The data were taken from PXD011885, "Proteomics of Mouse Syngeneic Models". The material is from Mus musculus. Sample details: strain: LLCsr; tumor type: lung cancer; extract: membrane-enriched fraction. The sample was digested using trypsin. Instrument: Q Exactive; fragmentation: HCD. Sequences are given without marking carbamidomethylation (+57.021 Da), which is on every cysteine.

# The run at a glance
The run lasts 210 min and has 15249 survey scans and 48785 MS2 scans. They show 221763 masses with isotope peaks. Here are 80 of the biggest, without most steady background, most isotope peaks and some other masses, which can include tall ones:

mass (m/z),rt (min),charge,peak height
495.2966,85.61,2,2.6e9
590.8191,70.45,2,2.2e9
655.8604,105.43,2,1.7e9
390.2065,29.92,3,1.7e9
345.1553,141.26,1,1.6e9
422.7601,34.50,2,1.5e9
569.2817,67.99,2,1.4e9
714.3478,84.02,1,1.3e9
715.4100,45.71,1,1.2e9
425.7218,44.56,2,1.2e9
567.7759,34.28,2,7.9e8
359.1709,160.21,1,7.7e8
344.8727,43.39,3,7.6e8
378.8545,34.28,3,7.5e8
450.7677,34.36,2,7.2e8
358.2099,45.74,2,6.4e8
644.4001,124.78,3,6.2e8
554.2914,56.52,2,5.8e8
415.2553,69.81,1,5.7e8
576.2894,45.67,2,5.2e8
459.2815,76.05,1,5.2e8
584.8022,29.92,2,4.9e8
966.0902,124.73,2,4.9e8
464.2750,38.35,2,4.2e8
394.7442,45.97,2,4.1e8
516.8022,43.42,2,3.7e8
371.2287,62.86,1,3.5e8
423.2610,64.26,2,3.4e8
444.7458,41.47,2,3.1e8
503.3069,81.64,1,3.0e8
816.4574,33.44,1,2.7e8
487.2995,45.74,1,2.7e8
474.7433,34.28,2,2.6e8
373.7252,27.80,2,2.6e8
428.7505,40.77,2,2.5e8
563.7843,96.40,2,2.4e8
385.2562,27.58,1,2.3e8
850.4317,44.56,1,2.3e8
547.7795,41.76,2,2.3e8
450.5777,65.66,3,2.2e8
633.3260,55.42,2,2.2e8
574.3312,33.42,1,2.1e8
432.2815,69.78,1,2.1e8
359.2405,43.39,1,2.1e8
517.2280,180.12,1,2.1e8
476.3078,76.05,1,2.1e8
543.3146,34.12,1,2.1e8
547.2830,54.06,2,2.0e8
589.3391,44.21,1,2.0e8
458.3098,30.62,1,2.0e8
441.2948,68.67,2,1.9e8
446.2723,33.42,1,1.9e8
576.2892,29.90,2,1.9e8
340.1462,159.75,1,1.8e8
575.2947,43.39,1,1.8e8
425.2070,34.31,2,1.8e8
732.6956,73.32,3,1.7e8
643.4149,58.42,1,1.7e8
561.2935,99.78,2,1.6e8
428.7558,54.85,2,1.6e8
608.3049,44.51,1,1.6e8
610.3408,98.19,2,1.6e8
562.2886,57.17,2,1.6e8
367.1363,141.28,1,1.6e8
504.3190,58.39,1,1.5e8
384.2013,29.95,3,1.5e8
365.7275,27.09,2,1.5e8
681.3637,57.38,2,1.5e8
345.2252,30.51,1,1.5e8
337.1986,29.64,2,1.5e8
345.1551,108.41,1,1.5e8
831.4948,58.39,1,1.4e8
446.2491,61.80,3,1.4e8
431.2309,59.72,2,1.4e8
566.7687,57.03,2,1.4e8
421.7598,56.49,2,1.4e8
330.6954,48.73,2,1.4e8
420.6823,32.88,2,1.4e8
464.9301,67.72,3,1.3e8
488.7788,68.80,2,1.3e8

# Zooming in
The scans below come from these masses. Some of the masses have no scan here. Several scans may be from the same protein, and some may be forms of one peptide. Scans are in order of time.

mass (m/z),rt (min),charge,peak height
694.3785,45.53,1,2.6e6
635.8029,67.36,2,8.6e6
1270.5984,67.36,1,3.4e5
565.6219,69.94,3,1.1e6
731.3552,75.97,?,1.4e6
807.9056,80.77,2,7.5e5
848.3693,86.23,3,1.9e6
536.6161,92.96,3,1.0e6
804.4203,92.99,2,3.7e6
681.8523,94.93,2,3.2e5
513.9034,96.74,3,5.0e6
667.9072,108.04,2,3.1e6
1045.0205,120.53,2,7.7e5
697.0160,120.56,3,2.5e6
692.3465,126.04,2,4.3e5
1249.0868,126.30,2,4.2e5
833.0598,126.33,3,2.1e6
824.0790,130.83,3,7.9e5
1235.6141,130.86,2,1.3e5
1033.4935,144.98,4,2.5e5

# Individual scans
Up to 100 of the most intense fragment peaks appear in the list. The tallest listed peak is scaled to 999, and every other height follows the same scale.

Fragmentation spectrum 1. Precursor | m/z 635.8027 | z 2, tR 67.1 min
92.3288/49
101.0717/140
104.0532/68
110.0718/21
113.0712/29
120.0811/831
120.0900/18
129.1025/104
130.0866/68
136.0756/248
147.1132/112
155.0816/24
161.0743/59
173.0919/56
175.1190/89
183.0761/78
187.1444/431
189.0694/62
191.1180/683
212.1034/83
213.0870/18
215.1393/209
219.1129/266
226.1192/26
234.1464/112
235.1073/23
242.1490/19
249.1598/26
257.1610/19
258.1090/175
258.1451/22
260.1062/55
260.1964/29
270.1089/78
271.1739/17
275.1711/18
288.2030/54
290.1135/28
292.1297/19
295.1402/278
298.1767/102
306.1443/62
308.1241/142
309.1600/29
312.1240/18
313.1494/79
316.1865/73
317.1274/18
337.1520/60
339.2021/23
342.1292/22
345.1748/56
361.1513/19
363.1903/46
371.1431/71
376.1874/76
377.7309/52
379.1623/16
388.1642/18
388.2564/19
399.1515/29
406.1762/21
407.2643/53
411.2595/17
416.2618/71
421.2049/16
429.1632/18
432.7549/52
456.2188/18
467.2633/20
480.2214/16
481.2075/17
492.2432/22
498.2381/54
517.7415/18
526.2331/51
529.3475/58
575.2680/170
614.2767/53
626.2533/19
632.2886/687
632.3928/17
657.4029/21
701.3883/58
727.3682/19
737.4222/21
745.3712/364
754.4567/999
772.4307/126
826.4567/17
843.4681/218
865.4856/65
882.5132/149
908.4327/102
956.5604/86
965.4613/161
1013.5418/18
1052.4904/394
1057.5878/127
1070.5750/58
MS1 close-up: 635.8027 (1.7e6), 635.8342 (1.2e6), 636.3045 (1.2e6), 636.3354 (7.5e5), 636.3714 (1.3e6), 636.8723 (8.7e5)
Interpretation: AFSGYLGPDESK
Probability correct: 0.99
Protein: S-formylglutathione hydrolase (Esd, Q9R0P3)
Identified fragments: 147.11 -> y1; 234.15 -> y2; 363.19 -> y3; 575.27 -> y5; 632.29 -> y6; 745.37 -> y7; 965.46 -> y9; 1052.49 -> y10; 219.11 -> b2; 306.14 -> b3; 526.23 -> b5; 908.43 -> b9; 129.10 -> y1-H2O; 130.09 -> y1-NH3; 345.17 -> y3-H2O; 614.28 -> y6-H2O; 727.37 -> y7-H2O; 517.74 -> y10-H2O^2; 191.12 -> a2; 498.24 -> a5; 155.08 -> internal GP; 213.09 -> internal PD; 235.11 -> internal FS; 270.11 -> internal GPD; 290.11 -> internal SGY-H2O; 292.13 -> internal FSG; 308.12 -> internal SGY; 342.13 -> internal PDE; 399.15 -> internal GPDE; 429.16 -> internal PDES; 120.08 -> immonium F; 136.08 -> immonium Y
Probable co-eluting peptide: TLTLAANQALQK/2 at m/z 636.37, with 215.14 -> b2; 275.17 -> y2; 316.19 -> b3; 388.26 -> y3; 772.43 -> y7; 843.47 -> y8; 956.56 -> y9

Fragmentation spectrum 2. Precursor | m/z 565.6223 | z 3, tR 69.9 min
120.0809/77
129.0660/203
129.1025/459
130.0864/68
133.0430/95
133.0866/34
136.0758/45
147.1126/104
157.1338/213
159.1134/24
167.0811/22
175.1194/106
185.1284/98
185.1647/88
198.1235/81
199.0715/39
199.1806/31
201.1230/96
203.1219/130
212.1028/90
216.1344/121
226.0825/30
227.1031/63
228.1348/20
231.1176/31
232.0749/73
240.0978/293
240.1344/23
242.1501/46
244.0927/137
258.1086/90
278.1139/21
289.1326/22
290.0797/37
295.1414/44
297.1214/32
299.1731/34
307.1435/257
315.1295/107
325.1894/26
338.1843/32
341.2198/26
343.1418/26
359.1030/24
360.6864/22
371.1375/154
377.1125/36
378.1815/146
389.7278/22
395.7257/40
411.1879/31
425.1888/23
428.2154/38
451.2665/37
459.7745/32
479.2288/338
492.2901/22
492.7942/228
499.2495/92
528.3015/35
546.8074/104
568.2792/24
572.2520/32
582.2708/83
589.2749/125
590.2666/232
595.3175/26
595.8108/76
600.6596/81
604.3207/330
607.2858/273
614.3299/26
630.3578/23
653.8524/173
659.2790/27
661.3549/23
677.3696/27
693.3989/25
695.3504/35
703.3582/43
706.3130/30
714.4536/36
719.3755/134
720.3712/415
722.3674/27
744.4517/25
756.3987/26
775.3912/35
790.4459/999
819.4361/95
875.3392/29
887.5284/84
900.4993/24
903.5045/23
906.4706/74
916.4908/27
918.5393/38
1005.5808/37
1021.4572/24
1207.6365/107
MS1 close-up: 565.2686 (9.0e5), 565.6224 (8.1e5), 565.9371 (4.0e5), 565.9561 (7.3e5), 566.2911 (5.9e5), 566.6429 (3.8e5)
Interpretation: EQMVDSSKPELLYR
Probability correct: 0.99
Protein: Alpha-1,3-mannosyl-glycoprotein 2-beta-N-acetylglucosaminyltransferase (Mgat1, P27808)
Identified fragments: 175.12 -> y1; 338.18 -> y2; 451.27 -> y3; 693.40 -> y5; 790.45 -> y6; 395.73 -> y6^2; 918.54 -> y7; 459.77 -> y7^2; 1005.58 -> y8; 546.81 -> y9^2; 1207.64 -> y10; 604.32 -> y10^2; 653.85 -> y11^2; 719.38 -> y12^2; 258.11 -> b2; 595.32 -> y10-H2O^2; 595.81 -> y10-NH3^2; 240.10 -> b2-H2O; 371.14 -> b3-H2O; 136.08 -> immonium Y
Probable co-eluting peptide: ALNEACESVIQTACK/3 at m/z 565.27, with 147.11 -> y1; 185.13 -> b2; 299.17 -> b3; 307.14 -> y2; 378.18 -> y3; 428.22 -> b4; 479.23 -> y4; 499.25 -> b5; 607.29 -> y5; 659.28 -> b6; 720.37 -> y6; 819.44 -> y7; 906.47 -> y8

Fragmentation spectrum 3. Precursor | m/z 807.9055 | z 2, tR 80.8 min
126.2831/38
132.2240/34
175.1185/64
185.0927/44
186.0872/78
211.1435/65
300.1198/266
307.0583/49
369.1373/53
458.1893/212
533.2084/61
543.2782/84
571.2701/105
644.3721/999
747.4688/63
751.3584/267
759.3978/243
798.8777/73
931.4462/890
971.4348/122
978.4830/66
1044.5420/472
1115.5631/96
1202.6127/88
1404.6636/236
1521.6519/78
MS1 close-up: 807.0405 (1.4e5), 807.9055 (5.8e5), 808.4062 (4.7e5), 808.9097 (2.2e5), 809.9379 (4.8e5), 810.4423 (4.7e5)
Interpretation: LPSDSALGDDPASLTR
Probability correct: 0.99
Protein: Alpha-1,3-mannosyl-glycoprotein 2-beta-N-acetylglucosaminyltransferase (Mgat1, P27808)
Identified fragments: 175.12 -> y1; 644.37 -> y6; 759.40 -> y7; 931.45 -> y9; 1115.56 -> y11; 1404.66 -> y14; 751.36 -> y15^2; 211.14 -> b2; 571.27 -> b6; 971.43 -> b10; 543.28 -> a6; 185.09 -> internal PS; 300.12 -> internal PSD; 458.19 -> internal PSDSA

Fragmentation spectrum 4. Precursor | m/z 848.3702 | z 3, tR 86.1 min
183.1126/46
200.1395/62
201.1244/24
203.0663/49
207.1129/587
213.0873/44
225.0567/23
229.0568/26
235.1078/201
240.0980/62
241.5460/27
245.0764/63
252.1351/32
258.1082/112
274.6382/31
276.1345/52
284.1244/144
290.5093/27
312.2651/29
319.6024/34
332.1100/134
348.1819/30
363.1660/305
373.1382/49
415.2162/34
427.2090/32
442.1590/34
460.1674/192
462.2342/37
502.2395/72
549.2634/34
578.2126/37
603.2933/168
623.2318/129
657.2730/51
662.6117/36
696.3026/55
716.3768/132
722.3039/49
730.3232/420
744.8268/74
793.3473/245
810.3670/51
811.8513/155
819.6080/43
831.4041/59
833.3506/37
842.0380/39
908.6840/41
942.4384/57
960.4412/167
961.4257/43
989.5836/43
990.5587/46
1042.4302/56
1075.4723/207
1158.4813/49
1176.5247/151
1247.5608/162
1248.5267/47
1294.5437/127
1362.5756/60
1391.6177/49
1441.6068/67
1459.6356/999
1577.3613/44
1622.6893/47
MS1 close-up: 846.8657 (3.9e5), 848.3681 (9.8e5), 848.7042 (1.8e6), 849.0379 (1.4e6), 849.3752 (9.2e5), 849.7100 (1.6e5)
Interpretation: SFQVSDEQYPDATDEDLTSHMK
Probability correct: 0.99
Protein: Osteopontin (Spp1, P10923)
Identified fragments: 415.22 -> y3; 502.24 -> y4; 603.29 -> y5; 716.38 -> y6; 831.40 -> y7; 960.44 -> y8; 1075.47 -> y9; 1176.52 -> y10; 1247.56 -> y11; 1362.58 -> y12; 1459.64 -> y13; 730.32 -> y13^2; 1622.69 -> y14; 811.85 -> y14^2; 235.11 -> b2; 363.17 -> b3; 462.23 -> b4; 549.26 -> b5; 793.35 -> b7; 942.44 -> y8-H2O; 1441.61 -> y13-H2O; 207.11 -> a2; 203.07 -> internal SD; 213.09 -> internal PD; 240.10 -> internal EQ-H2O; 245.08 -> internal DE; 258.11 -> internal EQ; 276.13 -> internal FQ; 284.12 -> internal PDA; 332.11 -> internal SDE; 373.14 -> internal DEQ; 460.17 -> internal SDEQ

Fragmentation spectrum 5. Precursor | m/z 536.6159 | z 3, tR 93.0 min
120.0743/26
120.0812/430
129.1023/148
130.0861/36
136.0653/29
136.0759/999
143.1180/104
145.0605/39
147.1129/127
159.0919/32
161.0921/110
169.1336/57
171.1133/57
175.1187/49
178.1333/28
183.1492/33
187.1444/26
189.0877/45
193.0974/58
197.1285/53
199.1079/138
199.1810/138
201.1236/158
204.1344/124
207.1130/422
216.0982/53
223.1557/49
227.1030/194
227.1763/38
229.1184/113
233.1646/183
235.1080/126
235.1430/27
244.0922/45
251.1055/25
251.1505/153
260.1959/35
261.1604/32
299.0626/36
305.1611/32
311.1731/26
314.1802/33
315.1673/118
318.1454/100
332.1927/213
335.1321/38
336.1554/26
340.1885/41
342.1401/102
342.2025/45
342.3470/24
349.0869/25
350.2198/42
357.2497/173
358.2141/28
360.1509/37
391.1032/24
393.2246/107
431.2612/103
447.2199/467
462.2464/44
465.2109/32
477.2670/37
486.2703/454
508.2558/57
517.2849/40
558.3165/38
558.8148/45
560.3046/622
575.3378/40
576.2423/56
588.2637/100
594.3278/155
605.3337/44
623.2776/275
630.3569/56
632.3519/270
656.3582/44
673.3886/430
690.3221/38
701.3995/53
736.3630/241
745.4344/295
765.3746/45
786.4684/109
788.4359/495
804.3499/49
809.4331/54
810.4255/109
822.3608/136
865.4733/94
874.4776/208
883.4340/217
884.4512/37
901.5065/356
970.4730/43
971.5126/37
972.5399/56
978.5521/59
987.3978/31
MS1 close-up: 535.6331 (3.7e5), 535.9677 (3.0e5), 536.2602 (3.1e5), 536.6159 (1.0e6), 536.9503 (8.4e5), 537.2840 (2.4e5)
Interpretation: AYSGSQIDILIDQGK
Probability correct: 0.99
Protein: S-formylglutathione hydrolase (Esd, Q9R0P3)
Identified fragments: 147.11 -> y1; 204.13 -> y2; 332.19 -> y3; 447.22 -> y4; 560.30 -> y5; 673.39 -> y6; 786.47 -> y7; 901.51 -> y8; 235.11 -> b2; 822.36 -> b8; 129.10 -> y1-H2O; 130.09 -> y1-NH3; 314.18 -> y3-H2O; 315.17 -> y3-NH3; 656.36 -> y6-NH3; 576.24 -> b6-H2O; 804.35 -> b8-H2O; 207.11 -> a2; 342.20 -> internal IDI; 360.15 -> internal SGSQ; 136.08 -> immonium Y

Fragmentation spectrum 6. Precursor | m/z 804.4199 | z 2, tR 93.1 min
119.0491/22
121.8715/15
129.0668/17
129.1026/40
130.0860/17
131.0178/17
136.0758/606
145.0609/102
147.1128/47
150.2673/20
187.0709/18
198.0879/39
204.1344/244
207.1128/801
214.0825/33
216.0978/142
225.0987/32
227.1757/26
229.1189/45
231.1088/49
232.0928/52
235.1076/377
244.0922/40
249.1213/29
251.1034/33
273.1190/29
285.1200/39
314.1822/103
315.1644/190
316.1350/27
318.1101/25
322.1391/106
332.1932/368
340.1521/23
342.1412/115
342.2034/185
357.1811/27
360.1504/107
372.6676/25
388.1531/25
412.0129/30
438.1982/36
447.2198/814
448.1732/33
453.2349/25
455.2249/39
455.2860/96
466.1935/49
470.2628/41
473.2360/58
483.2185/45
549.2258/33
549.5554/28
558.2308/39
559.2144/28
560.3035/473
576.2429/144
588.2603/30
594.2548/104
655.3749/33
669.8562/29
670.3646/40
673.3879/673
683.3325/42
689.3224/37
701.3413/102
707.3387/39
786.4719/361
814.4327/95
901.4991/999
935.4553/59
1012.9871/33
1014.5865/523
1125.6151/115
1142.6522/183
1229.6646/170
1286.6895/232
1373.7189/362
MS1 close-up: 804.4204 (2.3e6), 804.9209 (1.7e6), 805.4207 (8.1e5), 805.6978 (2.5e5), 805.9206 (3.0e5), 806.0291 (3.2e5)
The same neutral mass as scan 5, at another charge and at about the same time. The peaks in common include scan 5's y1, y2, y3, y4, y5, y6, y7 and y8.
Interpretation: AYSGSQIDILIDQGK
Probability correct: 0.99
Protein: S-formylglutathione hydrolase (Esd, Q9R0P3)
Identified fragments: 147.11 -> y1; 204.13 -> y2; 332.19 -> y3; 447.22 -> y4; 560.30 -> y5; 673.39 -> y6; 786.47 -> y7; 901.50 -> y8; 1014.59 -> y9; 1142.65 -> y10; 1229.66 -> y11; 1286.69 -> y12; 1373.72 -> y13; 235.11 -> b2; 322.14 -> b3; 466.19 -> b5; 594.25 -> b6; 707.34 -> b7; 935.46 -> b9; 129.10 -> y1-H2O; 130.09 -> y1-NH3; 314.18 -> y3-H2O; 315.16 -> y3-NH3; 655.37 -> y6-H2O; 1125.62 -> y10-NH3; 576.24 -> b6-H2O; 689.32 -> b7-H2O; 207.11 -> a2; 438.20 -> a5; 145.06 -> internal SG; 198.09 -> internal SQ-H2O; 214.08 -> internal SGS-H2O; 216.10 -> internal SQ; 227.18 -> internal IL; 229.12 -> internal ID; 232.09 -> internal SGS; 244.09 -> internal DQ; 251.10 -> internal YS; 273.12 -> internal GSQ; 342.20 -> internal IDI; 360.15 -> internal SGSQ; 455.29 -> internal IDIL; 470.26 -> internal QIDI; 136.08 -> immonium Y

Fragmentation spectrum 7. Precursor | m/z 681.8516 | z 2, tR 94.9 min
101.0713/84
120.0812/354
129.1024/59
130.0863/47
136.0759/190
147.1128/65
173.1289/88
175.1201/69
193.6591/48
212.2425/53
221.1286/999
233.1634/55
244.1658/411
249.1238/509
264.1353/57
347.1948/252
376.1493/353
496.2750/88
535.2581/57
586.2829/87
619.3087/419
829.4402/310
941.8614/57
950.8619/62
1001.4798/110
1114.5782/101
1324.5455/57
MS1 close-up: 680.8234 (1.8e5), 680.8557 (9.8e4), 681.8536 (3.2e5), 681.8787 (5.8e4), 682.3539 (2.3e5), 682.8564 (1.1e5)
Interpretation: TFLGDPIPYDPK
Probability correct: 0.99
Protein: DGAT1/2-independent enzyme synthesizing storage lipids (Tmem68, Q9D850)
Identified fragments: 147.11 -> y1; 244.17 -> y2; 619.31 -> y5; 829.44 -> y7; 1114.58 -> y10; 249.12 -> b2; 129.10 -> y1-H2O; 130.09 -> y1-NH3; 221.13 -> a2; 376.15 -> internal PYD; 586.28 -> internal PIPYD; 120.08 -> immonium F; 136.08 -> immonium Y

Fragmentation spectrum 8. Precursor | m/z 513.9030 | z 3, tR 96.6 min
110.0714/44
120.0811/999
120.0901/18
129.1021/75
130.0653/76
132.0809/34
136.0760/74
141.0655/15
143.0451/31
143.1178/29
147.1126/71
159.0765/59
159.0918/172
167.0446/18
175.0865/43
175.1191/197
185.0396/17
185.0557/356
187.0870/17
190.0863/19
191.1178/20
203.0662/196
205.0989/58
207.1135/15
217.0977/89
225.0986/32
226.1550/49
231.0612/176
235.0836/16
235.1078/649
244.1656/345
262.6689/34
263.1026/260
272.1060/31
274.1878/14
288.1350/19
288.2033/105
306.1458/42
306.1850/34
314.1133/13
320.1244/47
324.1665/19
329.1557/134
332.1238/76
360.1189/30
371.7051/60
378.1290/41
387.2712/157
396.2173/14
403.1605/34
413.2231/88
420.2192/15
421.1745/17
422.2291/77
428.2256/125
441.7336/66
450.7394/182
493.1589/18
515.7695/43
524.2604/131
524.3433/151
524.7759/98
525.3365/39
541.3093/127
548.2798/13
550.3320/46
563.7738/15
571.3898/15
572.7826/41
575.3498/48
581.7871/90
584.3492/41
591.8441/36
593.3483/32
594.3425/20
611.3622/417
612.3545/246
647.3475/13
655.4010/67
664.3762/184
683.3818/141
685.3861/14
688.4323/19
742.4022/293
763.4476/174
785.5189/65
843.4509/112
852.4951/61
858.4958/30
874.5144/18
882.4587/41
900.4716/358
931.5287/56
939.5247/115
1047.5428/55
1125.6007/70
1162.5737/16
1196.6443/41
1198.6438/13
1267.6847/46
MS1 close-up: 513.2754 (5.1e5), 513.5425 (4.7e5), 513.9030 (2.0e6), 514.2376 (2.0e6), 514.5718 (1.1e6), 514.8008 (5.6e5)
Interpretation: DDFDFGTMSHVIR
Probability correct: 0.99
Protein: NAD(P) transhydrogenase, mitochondrial (Nnt, Q61941)
Identified fragments: 175.12 -> y1; 288.20 -> y2; 387.27 -> y3; 262.67 -> y4^2; 611.36 -> y5; 306.19 -> y5^2; 742.40 -> y6; 371.71 -> y6^2; 843.45 -> y7; 422.23 -> y7^2; 900.47 -> y8; 450.74 -> y8^2; 1047.54 -> y9; 1162.57 -> y10; 581.79 -> y10^2; 231.06 -> b2; 378.13 -> b3; 493.16 -> b4; 593.35 -> y5-H2O; 413.22 -> y7-H2O^2; 882.46 -> y8-H2O; 441.73 -> y8-H2O^2; 572.78 -> y10-H2O^2; 360.12 -> b3-H2O; 203.07 -> a2; 141.07 -> internal GT-H2O; 159.08 -> internal GT; 205.10 -> internal FG; 225.10 -> internal SH; 235.11 -> internal DF-CO; 263.10 -> internal DF; 288.14 -> internal FGT-H2O; 306.15 -> internal FGT; 320.12 -> internal DFG; 324.17 -> internal SHV; 421.17 -> internal DFGT; 110.07 -> immonium H; 120.08 -> immonium F

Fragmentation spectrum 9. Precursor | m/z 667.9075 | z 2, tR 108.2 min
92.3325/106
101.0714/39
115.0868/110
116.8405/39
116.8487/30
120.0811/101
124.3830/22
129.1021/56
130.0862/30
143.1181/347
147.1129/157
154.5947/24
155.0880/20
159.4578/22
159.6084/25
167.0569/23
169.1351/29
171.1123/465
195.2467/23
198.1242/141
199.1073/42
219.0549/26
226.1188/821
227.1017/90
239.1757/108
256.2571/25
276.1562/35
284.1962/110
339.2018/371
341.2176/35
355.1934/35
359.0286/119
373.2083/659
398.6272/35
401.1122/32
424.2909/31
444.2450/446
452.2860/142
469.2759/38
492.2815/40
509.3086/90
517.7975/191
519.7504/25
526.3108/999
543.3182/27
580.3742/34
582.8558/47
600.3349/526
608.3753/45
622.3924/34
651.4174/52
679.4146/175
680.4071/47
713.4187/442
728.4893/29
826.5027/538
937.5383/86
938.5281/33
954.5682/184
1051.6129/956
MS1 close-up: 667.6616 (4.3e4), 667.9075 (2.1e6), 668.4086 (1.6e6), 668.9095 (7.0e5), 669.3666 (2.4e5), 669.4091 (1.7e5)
Interpretation: GLIPQLIGVAPEK
Probability correct: 0.50
Lower-ranked matches: GLLPQLLGVAPEK (prob. 0.50)
I/L variants: identical fragment masses.
Protein: Electrogenic aspartate/glutamate antiporter SLC25A12, mitochondrial (Slc25a12, Q8BH59) (or a close relative)
Identified fragments, assuming the first: 147.11 -> y1; 276.16 -> y2; 373.21 -> y3; 444.25 -> y4; 543.32 -> y5; 600.33 -> y6; 713.42 -> y7; 826.50 -> y8; 954.57 -> y9; 1051.61 -> y10; 526.31 -> y10^2; 582.86 -> y11^2; 171.11 -> b2; 284.20 -> b3; 509.31 -> b5; 622.39 -> b6; 129.10 -> y1-H2O; 130.09 -> y1-NH3; 355.19 -> y3-H2O; 937.54 -> y9-NH3; 469.28 -> y9-NH3^2; 517.80 -> y10-NH3^2; 492.28 -> b5-NH3; 143.12 -> a2; 198.12 -> internal PQ-CO; 199.11 -> internal PE-CO; 226.12 -> internal PQ; 227.10 -> internal PE; 339.20 -> internal IPQ; 341.22 -> internal IGVA; 452.29 -> internal LIPQ; 608.38 -> internal PQLIGV; 101.07 -> immonium Q

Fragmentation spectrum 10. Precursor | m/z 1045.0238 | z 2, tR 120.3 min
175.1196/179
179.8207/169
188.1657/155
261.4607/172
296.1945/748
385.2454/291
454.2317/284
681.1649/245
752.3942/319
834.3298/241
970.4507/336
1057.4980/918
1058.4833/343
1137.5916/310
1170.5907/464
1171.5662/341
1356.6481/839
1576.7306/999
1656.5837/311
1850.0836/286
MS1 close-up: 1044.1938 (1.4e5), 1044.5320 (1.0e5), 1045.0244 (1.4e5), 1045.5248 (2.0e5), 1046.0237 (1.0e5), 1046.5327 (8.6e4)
Interpretation: VTIAQGYDALSSMANISGYK
Probability correct: 0.90
Protein: NAD(P) transhydrogenase, mitochondrial (Nnt, Q61941)
Identified fragments: 454.23 -> y4; 752.39 -> y7; 1057.50 -> y10; 1170.59 -> y11; 1356.65 -> y13; 1576.73 -> y15; 385.25 -> b4; 296.19 -> b3-H2O

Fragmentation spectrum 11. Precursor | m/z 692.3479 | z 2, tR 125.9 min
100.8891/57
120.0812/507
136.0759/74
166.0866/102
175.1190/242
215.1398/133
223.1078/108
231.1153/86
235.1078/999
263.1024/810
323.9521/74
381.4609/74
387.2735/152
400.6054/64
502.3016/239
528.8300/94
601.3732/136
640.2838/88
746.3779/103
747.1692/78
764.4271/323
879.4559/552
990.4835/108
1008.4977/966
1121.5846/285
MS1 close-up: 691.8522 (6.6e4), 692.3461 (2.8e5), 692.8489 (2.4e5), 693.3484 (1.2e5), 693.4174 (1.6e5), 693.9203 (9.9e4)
Interpretation: DFIEDYVDVLR
Probability correct: 0.99
Protein: Bromodomain adjacent to zinc finger domain protein 1A (Baz1a, O88379)
Identified fragments: 175.12 -> y1; 387.27 -> y3; 502.30 -> y4; 601.37 -> y5; 764.43 -> y6; 879.46 -> y7; 1008.50 -> y8; 1121.58 -> y9; 263.10 -> b2; 990.48 -> y8-H2O; 235.11 -> a2; 120.08 -> immonium F; 136.08 -> immonium Y

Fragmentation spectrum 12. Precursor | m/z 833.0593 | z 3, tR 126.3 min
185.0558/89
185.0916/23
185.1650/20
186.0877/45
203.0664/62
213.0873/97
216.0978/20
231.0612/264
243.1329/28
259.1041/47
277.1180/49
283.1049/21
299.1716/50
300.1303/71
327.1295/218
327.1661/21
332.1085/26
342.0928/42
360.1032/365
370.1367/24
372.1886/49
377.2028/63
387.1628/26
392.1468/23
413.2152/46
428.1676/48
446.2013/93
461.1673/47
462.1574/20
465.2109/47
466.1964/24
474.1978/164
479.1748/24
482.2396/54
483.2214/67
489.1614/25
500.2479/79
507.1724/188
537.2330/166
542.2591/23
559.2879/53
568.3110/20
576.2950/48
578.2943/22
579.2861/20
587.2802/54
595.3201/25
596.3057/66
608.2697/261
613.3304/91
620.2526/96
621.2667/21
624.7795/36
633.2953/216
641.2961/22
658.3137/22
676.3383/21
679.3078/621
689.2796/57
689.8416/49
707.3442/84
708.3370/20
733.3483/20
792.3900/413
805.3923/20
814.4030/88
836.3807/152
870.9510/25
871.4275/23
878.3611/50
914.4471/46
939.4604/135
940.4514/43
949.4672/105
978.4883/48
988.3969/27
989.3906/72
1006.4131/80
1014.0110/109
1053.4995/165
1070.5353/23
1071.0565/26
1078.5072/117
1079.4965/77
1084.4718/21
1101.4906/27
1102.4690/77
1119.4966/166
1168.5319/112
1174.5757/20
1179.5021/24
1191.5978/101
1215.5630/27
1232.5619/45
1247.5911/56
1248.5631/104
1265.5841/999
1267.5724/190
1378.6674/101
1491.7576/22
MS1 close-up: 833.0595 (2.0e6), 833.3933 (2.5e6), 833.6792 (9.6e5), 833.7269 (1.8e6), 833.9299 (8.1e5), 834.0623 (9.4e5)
Interpretation: DDEFLSNGQLLPDNFIAACTEK
Probability correct: 0.99
Protein: S-formylglutathione hydrolase (Esd, Q9R0P3)
Identified fragments: 377.20 -> y3; 537.23 -> y4; 608.27 -> y5; 679.31 -> y6; 792.39 -> y7; 939.46 -> y8; 1053.50 -> y9; 1168.53 -> y10; 1265.58 -> y11; 633.30 -> y11^2; 1378.67 -> y12; 689.84 -> y12^2; 1491.76 -> y13; 231.06 -> b2; 360.10 -> b3; 507.17 -> b4; 620.25 -> b5; 878.36 -> b8; 1006.41 -> b9; 1119.50 -> b10; 1248.56 -> y11-NH3; 624.78 -> y11-NH3^2; 342.09 -> b3-H2O; 489.16 -> b4-H2O; 689.28 -> b6-H2O; 988.40 -> b9-H2O; 989.39 -> b9-NH3; 1101.49 -> b10-H2O; 1102.47 -> b10-NH3; 1215.56 -> b11-NH3; 203.07 -> a2; 332.11 -> a3; 479.17 -> a4; 185.09 -> internal PD-CO; 186.09 -> internal GQ; 213.09 -> internal PD; 259.10 -> internal SNG; 277.12 -> internal EF; 299.17 -> internal GQL; 300.13 -> internal NGQ; 327.13 -> internal PDN; 372.19 -> internal LSNG; 387.16 -> internal SNGQ; 392.15 -> internal DEF; 413.22 -> internal NGQL; 474.20 -> internal PDNF; 587.28 -> internal PDNFI
Probable co-eluting peptide: IVKPNGEKPDEFESGISQALLELEMNSDLK/4 at m/z 833.43, with 576.30 -> y5; 707.34 -> y6; 836.38 -> y7; 949.47 -> y8; 1078.51 -> y9; 1191.60 -> y10

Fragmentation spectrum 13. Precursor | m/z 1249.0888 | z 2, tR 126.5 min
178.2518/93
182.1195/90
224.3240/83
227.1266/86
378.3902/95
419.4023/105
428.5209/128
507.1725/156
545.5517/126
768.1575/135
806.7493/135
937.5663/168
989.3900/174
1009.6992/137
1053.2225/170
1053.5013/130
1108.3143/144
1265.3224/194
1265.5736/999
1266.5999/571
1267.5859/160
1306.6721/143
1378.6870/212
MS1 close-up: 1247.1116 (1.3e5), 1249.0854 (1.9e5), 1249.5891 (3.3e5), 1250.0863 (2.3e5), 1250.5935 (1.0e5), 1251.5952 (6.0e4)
Same neutral mass as scan 12, in a different charge state and at about the same time. Recurring here: scan 12's b4, y9, y11 and y12.
Interpretation: DDEFLSNGQLLPDNFIAACTEK
Probability correct: 0.60
Protein: S-formylglutathione hydrolase (Esd, Q9R0P3), if the peptide is right
Identified fragments: 1053.50 -> y9; 1265.57 -> y11; 1378.69 -> y12; 507.17 -> b4; 989.39 -> b9-NH3

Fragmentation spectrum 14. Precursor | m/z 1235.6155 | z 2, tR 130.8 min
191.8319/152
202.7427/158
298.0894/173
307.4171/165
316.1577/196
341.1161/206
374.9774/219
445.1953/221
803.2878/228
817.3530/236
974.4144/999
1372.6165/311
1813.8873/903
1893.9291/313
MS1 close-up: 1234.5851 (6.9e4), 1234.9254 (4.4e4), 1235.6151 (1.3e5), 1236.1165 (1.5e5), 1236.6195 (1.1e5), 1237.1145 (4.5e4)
Interpretation: ESLDVIPVAQLLSMPSDQDNNGK
Probability correct: 0.60
Protein: Osteopontin (Spp1, P10923), if the peptide is right
Identified fragments: 974.41 -> y9; 1813.89 -> y17; 445.20 -> b4

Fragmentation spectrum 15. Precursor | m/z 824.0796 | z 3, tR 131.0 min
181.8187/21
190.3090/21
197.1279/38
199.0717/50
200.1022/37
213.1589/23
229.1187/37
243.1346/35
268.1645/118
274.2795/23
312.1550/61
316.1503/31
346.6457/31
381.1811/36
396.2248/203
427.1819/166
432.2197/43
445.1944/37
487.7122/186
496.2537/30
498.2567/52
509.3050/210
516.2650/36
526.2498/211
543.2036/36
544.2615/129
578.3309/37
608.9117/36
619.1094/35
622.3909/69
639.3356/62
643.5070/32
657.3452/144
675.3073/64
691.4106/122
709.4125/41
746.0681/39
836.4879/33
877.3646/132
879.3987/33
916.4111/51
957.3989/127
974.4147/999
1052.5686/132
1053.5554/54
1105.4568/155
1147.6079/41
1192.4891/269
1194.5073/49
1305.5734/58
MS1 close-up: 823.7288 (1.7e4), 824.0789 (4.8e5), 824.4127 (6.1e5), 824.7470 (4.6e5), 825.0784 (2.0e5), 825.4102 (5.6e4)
Interpretation: ESLDVIPVAQLLSMPSDQDNNGK
Probability correct: 0.99
Protein: Osteopontin (Spp1, P10923)
Identified fragments: 432.22 -> y4; 675.31 -> y6; 877.36 -> y8; 974.41 -> y9; 487.71 -> y9^2; 1105.46 -> y10; 1192.49 -> y11; 1305.57 -> y12; 445.19 -> b4; 544.26 -> b5; 657.35 -> b6; 1052.57 -> b10; 957.40 -> y9-NH3; 199.07 -> b2-H2O; 312.16 -> b3-H2O; 427.18 -> b4-H2O; 526.25 -> b5-H2O; 639.34 -> b6-H2O; 516.27 -> a5; 197.13 -> internal PV; 200.10 -> internal AQ; 213.16 -> internal VI; 229.12 -> internal LD; 268.16 -> internal PVA; 316.15 -> internal SLD; 396.22 -> internal PVAQ; 509.31 -> internal PVAQL; 543.20 -> internal PSDQD; 622.39 -> internal PVAQLL

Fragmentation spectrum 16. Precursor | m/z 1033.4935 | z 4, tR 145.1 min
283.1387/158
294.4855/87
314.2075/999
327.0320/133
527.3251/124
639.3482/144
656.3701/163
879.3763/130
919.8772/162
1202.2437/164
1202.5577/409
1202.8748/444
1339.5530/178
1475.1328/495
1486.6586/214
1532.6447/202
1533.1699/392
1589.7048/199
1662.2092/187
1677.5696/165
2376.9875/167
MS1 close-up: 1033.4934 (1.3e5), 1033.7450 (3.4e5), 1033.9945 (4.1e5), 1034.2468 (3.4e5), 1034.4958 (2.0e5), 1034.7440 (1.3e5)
Interpretation: SLLVNPALFLNPEDYNHLMGYDKPFTFDMEEVDEK
Probability correct: 0.60
Protein: Transmembrane protein 70, mitochondrial (Tmem70, Q921N7), if the peptide is right
Identified fragments: 879.38 -> y7; 1486.66 -> y12; 1475.13 -> y24^2; 1662.21 -> y27^2; 314.21 -> b3; 527.33 -> b5; 283.14 -> internal NPA

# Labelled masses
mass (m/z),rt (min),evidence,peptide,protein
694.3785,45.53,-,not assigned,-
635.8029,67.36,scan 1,AFSGYLGPDESK,Esd
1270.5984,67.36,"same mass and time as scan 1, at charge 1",AFSGYLGPDESK,Esd
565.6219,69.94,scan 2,EQMVDSSKPELLYR,Mgat1
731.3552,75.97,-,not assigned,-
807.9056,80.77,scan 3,LPSDSALGDDPASLTR,Mgat1
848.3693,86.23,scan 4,SFQVSDEQYPDATDEDLTSHMK,Spp1
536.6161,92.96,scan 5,AYSGSQIDILIDQGK,Esd
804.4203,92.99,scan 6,AYSGSQIDILIDQGK,Esd
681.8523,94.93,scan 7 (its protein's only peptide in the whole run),TFLGDPIPYDPK,Tmem68 (rests on one peptide)
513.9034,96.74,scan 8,DDFDFGTMSHVIR,Nnt
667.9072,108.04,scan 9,GLIPQLIGVAPEK (I or L uncertain),Slc25a12 (or a close relative)
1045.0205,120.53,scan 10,VTIAQGYDALSSMANISGYK,Nnt
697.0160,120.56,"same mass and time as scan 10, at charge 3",VTIAQGYDALSSMANISGYK,Nnt
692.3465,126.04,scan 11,DFIEDYVDVLR,Baz1a
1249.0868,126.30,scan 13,DDEFLSNGQLLPDNFIAACTEK (uncertain),"Esd, if the peptide is right"
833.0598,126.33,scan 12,DDEFLSNGQLLPDNFIAACTEK,Esd
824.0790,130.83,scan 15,ESLDVIPVAQLLSMPSDQDNNGK,Spp1
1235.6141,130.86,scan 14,ESLDVIPVAQLLSMPSDQDNNGK (uncertain),"Spp1, if the peptide is right"
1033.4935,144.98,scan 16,SLLVNPALFLNPEDYNHLMGYDKPFTFDMEEVDEK (uncertain),"Tmem70, if the peptide is right"

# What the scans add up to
- Scans 1, 5, 6 and 12: 3 peptides of S-formylglutathione hydrolase (Esd, Q9R0P3). These scans cover residues 187-198 and 210-246 of its 282 residues. Scan 13 may belong here too.
- Scans 2 and 3: 2 peptides of Alpha-1,3-mannosyl-glycoprotein 2-beta-N-acetylglucosaminyltransferase (Mgat1, P27808). These scans cover residues 37-52 and 249-262 of its 447 residues.
- Scans 4 and 15: 2 peptides of Osteopontin (Spp1, P10923). These scans cover residues 158-179 and 185-207 of its 294 residues. Scan 14 may belong here too.
- Scans 8 and 10: 2 peptides of NAD(P) transhydrogenase, mitochondrial (Nnt, Q61941). These scans cover residues 183-202 and 412-424 of its 1086 residues.